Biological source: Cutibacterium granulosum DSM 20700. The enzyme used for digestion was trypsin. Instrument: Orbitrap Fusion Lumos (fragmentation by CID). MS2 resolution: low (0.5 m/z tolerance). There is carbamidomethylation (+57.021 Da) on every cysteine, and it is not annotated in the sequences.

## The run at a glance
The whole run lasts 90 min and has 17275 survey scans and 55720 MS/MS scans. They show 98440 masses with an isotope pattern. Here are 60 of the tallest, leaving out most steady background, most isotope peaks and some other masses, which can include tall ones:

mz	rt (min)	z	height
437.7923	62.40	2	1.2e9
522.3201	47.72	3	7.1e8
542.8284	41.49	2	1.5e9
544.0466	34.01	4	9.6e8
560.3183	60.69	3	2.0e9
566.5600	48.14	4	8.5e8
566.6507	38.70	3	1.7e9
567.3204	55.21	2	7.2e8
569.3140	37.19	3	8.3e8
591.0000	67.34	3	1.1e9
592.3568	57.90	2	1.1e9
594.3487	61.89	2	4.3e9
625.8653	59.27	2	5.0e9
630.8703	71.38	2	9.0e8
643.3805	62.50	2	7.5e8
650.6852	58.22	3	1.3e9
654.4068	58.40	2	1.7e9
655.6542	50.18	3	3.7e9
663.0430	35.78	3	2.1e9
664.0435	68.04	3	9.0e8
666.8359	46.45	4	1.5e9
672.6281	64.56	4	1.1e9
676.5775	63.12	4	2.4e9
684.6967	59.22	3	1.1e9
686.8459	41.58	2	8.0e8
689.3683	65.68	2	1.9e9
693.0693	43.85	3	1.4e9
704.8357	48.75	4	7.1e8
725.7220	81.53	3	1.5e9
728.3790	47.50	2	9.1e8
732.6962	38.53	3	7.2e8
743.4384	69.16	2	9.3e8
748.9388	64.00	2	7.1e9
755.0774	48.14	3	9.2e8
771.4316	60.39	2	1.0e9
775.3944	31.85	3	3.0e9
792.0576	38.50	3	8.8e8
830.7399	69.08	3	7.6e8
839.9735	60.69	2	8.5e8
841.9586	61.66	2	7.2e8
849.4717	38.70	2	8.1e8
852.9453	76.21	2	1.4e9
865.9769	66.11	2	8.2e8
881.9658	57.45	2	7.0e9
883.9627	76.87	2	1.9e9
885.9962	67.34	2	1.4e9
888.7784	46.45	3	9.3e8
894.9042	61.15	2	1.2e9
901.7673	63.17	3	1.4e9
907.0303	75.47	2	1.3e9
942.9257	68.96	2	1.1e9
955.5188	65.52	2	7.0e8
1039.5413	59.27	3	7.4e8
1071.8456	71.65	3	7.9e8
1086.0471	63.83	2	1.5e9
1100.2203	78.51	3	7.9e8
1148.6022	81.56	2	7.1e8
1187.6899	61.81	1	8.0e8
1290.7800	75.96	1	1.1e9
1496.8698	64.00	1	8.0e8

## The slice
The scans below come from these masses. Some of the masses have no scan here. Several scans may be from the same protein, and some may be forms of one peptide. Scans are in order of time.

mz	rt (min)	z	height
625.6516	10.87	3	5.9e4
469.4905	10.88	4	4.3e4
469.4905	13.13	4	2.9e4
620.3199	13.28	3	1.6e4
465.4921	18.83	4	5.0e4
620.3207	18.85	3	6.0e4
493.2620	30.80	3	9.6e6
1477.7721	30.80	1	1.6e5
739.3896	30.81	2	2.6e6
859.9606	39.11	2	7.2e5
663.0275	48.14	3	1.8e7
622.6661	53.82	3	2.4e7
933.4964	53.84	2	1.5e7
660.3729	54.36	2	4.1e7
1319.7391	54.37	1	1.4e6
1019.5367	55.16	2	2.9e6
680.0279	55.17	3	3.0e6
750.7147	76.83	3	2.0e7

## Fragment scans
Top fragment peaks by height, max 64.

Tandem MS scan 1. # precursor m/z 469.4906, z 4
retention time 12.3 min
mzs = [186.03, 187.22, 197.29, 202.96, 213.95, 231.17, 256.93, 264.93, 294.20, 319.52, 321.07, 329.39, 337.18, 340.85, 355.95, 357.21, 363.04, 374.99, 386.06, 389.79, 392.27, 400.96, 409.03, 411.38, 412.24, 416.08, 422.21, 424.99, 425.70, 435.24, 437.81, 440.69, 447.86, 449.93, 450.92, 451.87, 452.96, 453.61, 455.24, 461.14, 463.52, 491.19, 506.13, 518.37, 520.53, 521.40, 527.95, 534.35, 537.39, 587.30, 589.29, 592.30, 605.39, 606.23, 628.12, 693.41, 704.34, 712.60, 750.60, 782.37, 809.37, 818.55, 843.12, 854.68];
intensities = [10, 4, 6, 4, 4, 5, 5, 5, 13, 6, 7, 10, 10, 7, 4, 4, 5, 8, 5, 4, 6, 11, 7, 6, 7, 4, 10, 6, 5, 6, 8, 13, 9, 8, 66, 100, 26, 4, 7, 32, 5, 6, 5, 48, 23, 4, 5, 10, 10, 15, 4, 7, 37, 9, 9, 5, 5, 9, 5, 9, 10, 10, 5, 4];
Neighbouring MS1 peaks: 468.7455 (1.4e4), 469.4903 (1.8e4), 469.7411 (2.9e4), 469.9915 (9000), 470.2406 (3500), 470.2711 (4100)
Marked peaks: 518.37 [y6], 605.39 [y7], 461.14 [y5], 520.53 [b11^2], 587.30 [y7-H2O], 186.03 [b2], 809.37 [b9-H2O], 606.23 [y7 iso1], 628.12 [b6], 592.30 [b13^2], 491.19 [b5], 416.08 [b4-H2O]
Proposed peptide: GKTM(ox)GHAGAIVSGSSGTAAAK [near certain, 99%]

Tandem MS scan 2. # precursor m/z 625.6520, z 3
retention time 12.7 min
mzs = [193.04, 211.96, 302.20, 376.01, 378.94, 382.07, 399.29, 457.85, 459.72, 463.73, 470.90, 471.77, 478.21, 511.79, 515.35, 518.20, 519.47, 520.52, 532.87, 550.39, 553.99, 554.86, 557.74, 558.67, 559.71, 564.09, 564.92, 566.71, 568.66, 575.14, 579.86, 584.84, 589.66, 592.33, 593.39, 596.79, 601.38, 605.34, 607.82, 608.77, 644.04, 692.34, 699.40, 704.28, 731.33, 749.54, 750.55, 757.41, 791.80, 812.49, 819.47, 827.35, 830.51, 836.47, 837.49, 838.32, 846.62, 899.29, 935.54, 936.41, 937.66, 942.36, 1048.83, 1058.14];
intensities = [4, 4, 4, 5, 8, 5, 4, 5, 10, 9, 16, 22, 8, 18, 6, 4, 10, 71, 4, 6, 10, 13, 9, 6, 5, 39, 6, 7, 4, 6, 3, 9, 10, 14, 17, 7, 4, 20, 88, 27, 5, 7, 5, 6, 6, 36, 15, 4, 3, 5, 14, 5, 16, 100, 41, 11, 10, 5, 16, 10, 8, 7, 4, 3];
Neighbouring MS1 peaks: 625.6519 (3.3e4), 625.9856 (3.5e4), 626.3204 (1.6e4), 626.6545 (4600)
Same neutral mass as scan 1, in a different charge state and at about the same time. Recurring here: that scan's b11^2, b13^2, y6 and y7.
Marked peaks: 836.47 [y10], 520.52 [b11^2], 837.49 [y10 iso1], 564.09 [b12^2], 749.54 [y9], 605.34 [y7], 470.90 [b10^2], 935.54 [y11], 750.55 [y9 iso1], 592.33 [b13^2], 819.47 [y10-NH3], 554.86 [b12-H2O^2], 936.41 [y11 iso1], 692.34 [y8], 731.33 [y9-H2O], 699.40 [b7], 827.35 [b9], 518.20 [y6]
Proposed peptide: GKTM(ox)GHAGAIVSGSSGTAAAK [very likely, 90%]

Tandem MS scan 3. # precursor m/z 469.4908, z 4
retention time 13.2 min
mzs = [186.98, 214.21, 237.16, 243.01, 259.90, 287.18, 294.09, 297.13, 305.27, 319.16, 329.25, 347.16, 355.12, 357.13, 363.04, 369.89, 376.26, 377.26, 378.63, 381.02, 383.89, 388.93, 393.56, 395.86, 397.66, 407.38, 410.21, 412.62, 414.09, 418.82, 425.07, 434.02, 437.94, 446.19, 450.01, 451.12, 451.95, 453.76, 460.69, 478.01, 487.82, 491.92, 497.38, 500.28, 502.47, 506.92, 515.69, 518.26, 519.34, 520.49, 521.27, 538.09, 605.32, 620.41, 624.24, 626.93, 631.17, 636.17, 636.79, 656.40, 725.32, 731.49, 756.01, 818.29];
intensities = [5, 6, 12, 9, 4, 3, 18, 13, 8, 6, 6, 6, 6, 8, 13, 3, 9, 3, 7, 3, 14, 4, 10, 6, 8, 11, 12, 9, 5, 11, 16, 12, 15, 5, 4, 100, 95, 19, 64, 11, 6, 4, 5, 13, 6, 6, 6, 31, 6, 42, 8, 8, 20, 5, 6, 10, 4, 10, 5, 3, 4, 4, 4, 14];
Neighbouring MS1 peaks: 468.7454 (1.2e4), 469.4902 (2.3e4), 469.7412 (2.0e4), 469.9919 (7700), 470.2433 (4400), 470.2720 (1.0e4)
Same neutral mass as scan 2, in a different charge state and at about the same time. The peaks in common include scan 2's b11^2, y6 and y7.
Marked peaks: 520.49 [b11^2], 518.26 [y6], 605.32 [y7], 434.02 [b4], 418.82 [y10^2], 636.17 [b14^2], 626.93 [b14-H2O^2], 519.34 [y6 iso1], 287.18 [b3]
Proposed peptide: GKTM(ox)GHAGAIVSGSSGTAAAK [near certain, 99%]

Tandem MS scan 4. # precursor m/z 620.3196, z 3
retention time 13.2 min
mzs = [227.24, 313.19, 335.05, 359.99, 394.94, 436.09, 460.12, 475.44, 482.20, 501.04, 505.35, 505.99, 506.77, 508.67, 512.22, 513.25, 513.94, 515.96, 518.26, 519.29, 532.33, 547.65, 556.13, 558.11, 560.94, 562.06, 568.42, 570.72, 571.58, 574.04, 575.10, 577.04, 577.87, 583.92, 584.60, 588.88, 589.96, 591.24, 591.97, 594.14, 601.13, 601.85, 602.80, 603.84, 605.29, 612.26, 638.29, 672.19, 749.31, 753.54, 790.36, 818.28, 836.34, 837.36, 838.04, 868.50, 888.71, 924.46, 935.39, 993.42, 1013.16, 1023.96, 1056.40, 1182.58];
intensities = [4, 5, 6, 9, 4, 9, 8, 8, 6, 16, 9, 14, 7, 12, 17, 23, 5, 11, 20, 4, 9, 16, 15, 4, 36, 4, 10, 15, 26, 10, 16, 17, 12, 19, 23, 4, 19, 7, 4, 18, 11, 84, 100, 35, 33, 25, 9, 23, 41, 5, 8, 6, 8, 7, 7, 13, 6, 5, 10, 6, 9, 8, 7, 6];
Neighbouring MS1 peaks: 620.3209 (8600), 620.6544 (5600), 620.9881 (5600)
Against scan 1, the neutral mass is about 16.00 Da lighter. Recurring here: scan 1's y6 and y7. Moved by the same mass, divided by the ion's charge: that scan's b6 to 612.26, b11^2 to 512.22, b13^2 to 584.60.
Marked peaks: 749.31 [y9], 605.29 [y7], 612.26 [b6], 584.60 [b13^2], 518.26 [y6], 594.14 [b6-H2O], 512.22 [b11^2], 556.13 [b12^2], 515.96 [y12-H2O^2], 935.39 [y11], 359.99 [y4], 475.44 [b5 or y17-H2O^3], 836.34 [y10], 818.28 [y10-H2O], 924.46 [b10], 588.88 [y14^2], 519.29 [y6 iso1]
Proposed peptide: GKTMGHAGAIVSGSSGTAAAK [near certain, 99%]

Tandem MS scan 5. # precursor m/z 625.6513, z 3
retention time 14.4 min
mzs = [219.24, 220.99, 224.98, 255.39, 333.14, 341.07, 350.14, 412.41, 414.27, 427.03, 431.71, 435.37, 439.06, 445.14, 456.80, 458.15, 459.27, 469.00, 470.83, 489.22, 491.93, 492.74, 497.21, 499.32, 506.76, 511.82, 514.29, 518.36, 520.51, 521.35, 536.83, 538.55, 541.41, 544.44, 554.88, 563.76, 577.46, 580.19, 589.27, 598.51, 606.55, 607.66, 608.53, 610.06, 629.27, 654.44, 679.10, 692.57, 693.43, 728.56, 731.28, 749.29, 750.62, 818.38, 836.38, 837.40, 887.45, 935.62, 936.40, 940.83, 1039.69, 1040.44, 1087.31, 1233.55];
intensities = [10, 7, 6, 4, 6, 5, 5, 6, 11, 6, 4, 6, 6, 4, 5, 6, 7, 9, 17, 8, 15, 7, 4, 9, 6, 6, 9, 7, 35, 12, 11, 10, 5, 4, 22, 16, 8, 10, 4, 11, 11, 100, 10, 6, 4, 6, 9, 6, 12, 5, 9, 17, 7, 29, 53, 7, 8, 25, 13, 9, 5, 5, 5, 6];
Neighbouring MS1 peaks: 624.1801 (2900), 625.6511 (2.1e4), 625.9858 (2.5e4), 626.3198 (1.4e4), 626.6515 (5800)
Same precursor as scan 2, but 2 min later. Shared peaks include scan 2's b10^2, b11^2, b12^2, y6, y8, y9, y10 and y11.
Marked peaks: 836.38 [y10], 520.51 [b11^2], 935.62 [y11], 554.88 [b12-H2O^2], 749.29 [y9], 470.83 [b10^2], 563.76 [b12^2], 414.27 [b9^2], 731.28 [y9-H2O], 518.36 [y6], 837.40 [y10 iso1], 692.57 [y8], 1039.69 [b11]
Proposed peptide: GKTM(ox)GHAGAIVSGSSGTAAAK [very likely, 90%]

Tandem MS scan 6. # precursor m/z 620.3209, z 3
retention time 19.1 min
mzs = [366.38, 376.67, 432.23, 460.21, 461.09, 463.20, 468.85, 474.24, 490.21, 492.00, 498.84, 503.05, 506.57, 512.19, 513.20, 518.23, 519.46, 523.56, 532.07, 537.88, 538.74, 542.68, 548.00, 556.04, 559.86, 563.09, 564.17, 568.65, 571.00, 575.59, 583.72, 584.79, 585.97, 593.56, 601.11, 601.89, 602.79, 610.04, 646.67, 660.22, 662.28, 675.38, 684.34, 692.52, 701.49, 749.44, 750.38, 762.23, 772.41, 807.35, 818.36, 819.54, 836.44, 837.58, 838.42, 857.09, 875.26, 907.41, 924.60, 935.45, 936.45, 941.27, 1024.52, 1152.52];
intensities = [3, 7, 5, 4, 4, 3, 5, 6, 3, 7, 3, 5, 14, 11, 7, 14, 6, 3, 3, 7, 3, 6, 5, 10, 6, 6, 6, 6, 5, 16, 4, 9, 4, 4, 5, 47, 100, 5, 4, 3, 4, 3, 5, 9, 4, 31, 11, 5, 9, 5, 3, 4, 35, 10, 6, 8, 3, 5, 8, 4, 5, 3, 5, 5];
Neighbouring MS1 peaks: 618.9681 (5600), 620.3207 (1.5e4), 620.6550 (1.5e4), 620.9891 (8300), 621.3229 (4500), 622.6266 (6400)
The same precursor as scan 4, but 6 min later. The peaks in common include that scan's b10, b11^2, b12^2, b13^2, y6, y9, y10 and y11.
Marked peaks: 836.44 [y10], 749.44 [y9], 575.59 [b13-H2O^2], 518.23 [y6], 512.19 [b11^2], 556.04 [b12^2], 692.52 [y8], 584.79 [b13^2], 857.09 [b20^2], 924.60 [b10], 935.45 [y11]
Proposed peptide: GKTMGHAGAIVSGSSGTAAAK [near certain, 99%]

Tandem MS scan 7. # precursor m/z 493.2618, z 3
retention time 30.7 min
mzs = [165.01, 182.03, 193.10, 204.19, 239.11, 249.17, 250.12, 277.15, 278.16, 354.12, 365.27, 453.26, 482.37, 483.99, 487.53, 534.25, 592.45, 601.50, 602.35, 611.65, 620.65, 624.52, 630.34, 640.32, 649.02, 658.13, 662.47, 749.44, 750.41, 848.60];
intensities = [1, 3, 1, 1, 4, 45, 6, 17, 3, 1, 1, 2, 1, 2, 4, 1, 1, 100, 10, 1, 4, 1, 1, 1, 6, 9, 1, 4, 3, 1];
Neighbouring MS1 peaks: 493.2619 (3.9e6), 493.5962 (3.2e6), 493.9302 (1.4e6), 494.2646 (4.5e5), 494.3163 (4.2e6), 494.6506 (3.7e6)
Marked peaks: 601.50 [y11^2], 249.17 [a2], 277.15 [b2], 658.13 [y12^2], 749.44 [y7], 620.65 [b11^2], 239.11 [y2], 487.53 [parent-H2O^3], 182.03 [y1], 750.41 [y7 iso1]
Proposed peptide: YISEHVSKPVVGY [near certain, 99%]

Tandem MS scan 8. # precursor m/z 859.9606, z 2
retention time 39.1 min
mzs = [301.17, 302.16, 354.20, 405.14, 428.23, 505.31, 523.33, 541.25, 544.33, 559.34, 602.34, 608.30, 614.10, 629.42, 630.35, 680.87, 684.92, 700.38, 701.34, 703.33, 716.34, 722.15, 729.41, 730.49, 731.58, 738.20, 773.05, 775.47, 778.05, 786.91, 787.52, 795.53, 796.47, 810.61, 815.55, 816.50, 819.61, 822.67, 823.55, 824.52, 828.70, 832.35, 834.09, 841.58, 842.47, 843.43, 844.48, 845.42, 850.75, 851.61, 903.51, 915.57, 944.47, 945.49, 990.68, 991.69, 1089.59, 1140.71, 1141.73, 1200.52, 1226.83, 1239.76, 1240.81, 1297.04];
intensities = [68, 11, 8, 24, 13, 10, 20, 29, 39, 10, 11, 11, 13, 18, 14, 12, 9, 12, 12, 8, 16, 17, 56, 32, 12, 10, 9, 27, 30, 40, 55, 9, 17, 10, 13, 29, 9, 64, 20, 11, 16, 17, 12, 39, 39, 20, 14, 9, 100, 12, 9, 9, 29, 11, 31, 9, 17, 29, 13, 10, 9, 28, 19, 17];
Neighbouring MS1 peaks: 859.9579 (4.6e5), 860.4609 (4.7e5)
Marked peaks: 850.75 [parent-H2O^2], 822.67 [b15^2], 729.41 [b6], 730.49 [b6 iso1], 990.68 [y10], 1140.71 [b10], 944.47 [b8], 816.50 [b7], 1239.76 [b11], 775.47 [y8], 1240.81 [b11 iso1], 1089.59 [y11], 630.35 [b5], 1141.73 [b10 iso1], 614.10 [y12^2], 945.49 [b8 iso1], 602.34 [a5], 991.69 [y10 iso1], 903.51 [y9], 1226.83 [y12]
Proposed peptide: YISEHVSKPVVGYIAG [near certain, 99%]

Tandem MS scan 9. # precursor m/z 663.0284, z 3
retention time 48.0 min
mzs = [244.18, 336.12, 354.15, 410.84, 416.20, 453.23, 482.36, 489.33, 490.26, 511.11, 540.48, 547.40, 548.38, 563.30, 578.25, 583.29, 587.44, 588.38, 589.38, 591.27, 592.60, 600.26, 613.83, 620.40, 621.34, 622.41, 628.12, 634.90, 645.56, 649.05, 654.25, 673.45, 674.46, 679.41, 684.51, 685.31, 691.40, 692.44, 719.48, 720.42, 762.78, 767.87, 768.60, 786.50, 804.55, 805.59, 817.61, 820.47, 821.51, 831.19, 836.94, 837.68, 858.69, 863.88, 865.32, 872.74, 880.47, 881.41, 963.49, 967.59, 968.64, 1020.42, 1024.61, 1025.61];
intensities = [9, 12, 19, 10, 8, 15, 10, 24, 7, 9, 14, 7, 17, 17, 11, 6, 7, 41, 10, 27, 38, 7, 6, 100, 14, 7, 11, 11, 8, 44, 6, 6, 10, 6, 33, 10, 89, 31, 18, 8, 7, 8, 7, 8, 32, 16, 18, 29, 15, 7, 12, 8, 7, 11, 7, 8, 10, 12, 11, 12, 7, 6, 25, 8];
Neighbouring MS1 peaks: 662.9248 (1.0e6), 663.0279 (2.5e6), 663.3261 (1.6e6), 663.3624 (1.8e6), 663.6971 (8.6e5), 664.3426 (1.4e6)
Marked peaks: 620.40 [y6], 691.40 [y7], 649.05 [b12^2], 592.60 [b11^2], 684.51 [b13^2], 804.55 [y8], 692.44 [y7 iso1], 591.27 [y17^3], 1024.61 [y10], 354.15 [b3], 817.61 [y16^2], 563.30 [y5], 805.59 [y8 iso1], 453.23 [b4], 621.34 [y6 iso1], 967.59 [y9], 836.94 [b16^2], 336.12 [b3-H2O], 963.49 [b9], 482.36 [b9^2], 511.11 [b10^2], 244.18 [y2], 1025.61 [y10 iso1], 872.74 [b17^2], 416.20 [y4], 767.87 [y15^2], 968.64 [y9 iso1], 673.45 [y7-H2O]
Proposed peptide: SEHVSKPVVGYIAGFTAPK [near certain, 99%]

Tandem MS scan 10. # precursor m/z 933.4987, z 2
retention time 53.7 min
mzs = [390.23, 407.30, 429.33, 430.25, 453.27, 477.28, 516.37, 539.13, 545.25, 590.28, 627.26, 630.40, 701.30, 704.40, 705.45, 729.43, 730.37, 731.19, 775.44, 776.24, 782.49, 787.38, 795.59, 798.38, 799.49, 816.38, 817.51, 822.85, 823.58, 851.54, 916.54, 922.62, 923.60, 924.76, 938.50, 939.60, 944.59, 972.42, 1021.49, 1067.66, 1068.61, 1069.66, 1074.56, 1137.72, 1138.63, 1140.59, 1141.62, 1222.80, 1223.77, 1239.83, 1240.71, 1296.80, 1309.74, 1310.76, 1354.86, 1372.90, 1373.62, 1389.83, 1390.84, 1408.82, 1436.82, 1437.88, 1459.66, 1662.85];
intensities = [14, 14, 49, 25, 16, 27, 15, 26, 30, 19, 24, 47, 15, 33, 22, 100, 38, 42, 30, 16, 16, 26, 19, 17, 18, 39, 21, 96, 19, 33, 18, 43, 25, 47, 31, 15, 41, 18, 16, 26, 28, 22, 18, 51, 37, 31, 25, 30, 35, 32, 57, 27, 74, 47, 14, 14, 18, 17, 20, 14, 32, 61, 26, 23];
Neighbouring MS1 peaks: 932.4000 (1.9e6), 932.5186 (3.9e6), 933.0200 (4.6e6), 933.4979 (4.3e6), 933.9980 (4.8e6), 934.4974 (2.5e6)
Against scan 8, the neutral mass is about 147.08 Da heavier. The peaks in common include scan 8's b5, b6, b7, b8, b10 and b11. Moved by the same mass: that scan's y8 to 922.62 (y9 here), y10 to 1137.72 (y11 here).
Marked peaks: 729.43 [b6], 1137.72 [y11], 630.40 [b5], 924.76 [parent-H2O^2], 922.62 [y9], 944.59 [b8], 816.38 [b7], 730.37 [b6 iso1], 1138.63 [y11 iso1], 1239.83 [b11], 1140.59 [b10], 1296.80 [b12], 923.60 [y9 iso1], 1141.62 [b10 iso1], 627.26 [y6], 817.51 [b7 iso1], 795.59 [y15^2], 799.49 [b7-NH3], 916.54 [a8], 798.38 [b7-H2O], 407.30 [y4]
Proposed peptide: YISEHVSKPVVGYIAGF [near certain, 99%]

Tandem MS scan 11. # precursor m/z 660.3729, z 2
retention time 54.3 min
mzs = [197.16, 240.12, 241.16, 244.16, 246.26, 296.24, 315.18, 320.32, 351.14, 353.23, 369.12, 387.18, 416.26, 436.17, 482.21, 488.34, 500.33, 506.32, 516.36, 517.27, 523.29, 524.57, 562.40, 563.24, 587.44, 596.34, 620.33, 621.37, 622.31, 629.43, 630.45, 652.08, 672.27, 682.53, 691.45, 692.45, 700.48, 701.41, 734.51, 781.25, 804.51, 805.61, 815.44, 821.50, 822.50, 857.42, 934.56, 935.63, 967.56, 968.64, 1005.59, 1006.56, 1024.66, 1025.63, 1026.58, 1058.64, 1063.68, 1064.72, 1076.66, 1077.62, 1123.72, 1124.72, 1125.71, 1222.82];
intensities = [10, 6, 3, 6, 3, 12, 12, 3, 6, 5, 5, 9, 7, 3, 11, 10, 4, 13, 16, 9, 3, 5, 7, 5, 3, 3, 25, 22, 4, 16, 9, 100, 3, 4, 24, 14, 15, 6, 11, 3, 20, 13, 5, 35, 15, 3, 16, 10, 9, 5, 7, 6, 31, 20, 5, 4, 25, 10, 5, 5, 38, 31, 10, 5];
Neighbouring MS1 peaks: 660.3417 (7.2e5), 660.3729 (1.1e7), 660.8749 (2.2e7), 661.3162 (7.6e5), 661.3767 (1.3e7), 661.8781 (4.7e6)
Compared with scan 9, the neutral mass is about 667.33 Da lighter. The peaks in common include scan 9's y2, y4, y6, y7, y8, y9 and y10. Shifted by that mass: that scan's b9 to 296.24 (b3 here).
Marked peaks: 1123.72 [y11], 1024.66 [y10], 1124.72 [y11 iso1], 620.33 [y6], 691.45 [y7], 804.51 [y8], 1025.63 [y10 iso1], 516.36 [b5], 629.43 [b6], 700.48 [b7], 692.45 [y7 iso1], 805.61 [y8 iso1], 296.24 [b3], 315.18 [y3], 197.16 [b2], 488.34 [a5], 967.56 [y9], 1005.59 [b10], 416.26 [y4], 562.40 [y11^2], 244.16 [y2], 701.41 [b7 iso1], 1076.66 [b11], 968.64 [y9 iso1], 353.23 [b4], 1222.82 [y12], 682.53 [b7-H2O], 1058.64 [b11-H2O]
Proposed peptide: PVVGYIAGFTAPK [near certain, 99%]

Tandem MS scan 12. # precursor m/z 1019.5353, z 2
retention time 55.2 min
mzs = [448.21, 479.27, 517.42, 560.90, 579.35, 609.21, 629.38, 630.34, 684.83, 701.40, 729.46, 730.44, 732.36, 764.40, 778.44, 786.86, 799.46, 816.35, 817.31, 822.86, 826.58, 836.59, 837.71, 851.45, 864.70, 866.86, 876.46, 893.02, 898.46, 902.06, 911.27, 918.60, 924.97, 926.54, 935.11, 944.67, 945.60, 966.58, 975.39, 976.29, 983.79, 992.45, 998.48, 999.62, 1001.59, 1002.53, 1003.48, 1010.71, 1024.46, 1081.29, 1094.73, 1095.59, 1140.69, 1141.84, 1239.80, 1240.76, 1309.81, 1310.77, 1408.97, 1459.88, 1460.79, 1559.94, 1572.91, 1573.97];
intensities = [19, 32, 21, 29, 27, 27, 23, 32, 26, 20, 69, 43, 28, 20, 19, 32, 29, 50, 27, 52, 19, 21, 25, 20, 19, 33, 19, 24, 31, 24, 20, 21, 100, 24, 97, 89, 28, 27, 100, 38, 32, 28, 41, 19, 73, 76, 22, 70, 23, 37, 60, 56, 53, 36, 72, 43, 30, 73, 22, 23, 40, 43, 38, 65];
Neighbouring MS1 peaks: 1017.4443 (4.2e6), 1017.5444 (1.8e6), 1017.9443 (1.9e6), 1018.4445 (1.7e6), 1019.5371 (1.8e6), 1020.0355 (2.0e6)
Compared with scan 10, the neutral mass is about 172.07 Da heavier. The peaks in common include scan 10's b5, b6, b7, b8, b10 and b11. Moved by the same mass: scan 10's y4 to 579.35 (y6 here), y6 to 799.46 (y8 here), y9 to 1094.73 (y11 here), y11 to 1309.81 (y13 here).
Marked peaks: 944.67 [b8], 1239.80 [b11], 1010.71 [parent-H2O^2], 729.46 [b6], 1094.73 [y11], 1140.69 [b10], 816.35 [b7], 1240.76 [b11 iso1], 1572.91 [b14], 1141.84 [b10 iso1], 630.34 [b5], 898.46 [y9], 1309.81 [y13], 799.46 [y8], 945.60 [b8 iso1], 817.31 [b7 iso1], 579.35 [y6], 926.54 [b8-H2O], 1459.88 [b13], 1408.97 [y14], 701.40 [a6], 448.21 [y5-H2O]
Proposed peptide: YISEHVSKPVVGYIAGFTA [near certain, 99%]

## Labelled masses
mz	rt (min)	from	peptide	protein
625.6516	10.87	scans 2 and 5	GKTM(ox)GHAGAIVSGSSGTAAAK	sucD
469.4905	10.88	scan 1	GKTM(ox)GHAGAIVSGSSGTAAAK	sucD
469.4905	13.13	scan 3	GKTM(ox)GHAGAIVSGSSGTAAAK	sucD
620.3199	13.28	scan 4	GKTMGHAGAIVSGSSGTAAAK	sucD
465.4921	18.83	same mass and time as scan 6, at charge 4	GKTMGHAGAIVSGSSGTAAAK	sucD
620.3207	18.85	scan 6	GKTMGHAGAIVSGSSGTAAAK	sucD
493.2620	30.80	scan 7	YISEHVSKPVVGY	sucD
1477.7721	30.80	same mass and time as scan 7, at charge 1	YISEHVSKPVVGY	sucD
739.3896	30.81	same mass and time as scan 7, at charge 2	YISEHVSKPVVGY	sucD
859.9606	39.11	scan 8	YISEHVSKPVVGYIAG	sucD
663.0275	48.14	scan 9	SEHVSKPVVGYIAGFTAPK	sucD
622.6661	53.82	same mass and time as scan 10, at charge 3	YISEHVSKPVVGYIAGF	sucD
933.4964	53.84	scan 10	YISEHVSKPVVGYIAGF	sucD
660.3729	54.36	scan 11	PVVGYIAGFTAPK	sucD
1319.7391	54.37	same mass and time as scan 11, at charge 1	PVVGYIAGFTAPK	sucD
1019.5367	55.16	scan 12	YISEHVSKPVVGYIAGFTA	sucD
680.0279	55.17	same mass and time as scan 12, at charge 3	YISEHVSKPVVGYIAGFTA	sucD
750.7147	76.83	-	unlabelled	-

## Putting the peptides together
- Scans 1, 2, 3, 4, 5, 6, 7, 8, 9, 10, 11 and 12: 7 peptides of Succinate--CoA ligase [ADP-forming] subunit alpha (sucD, U1EX27). These scans cover residues 225-266 of its 297 residues.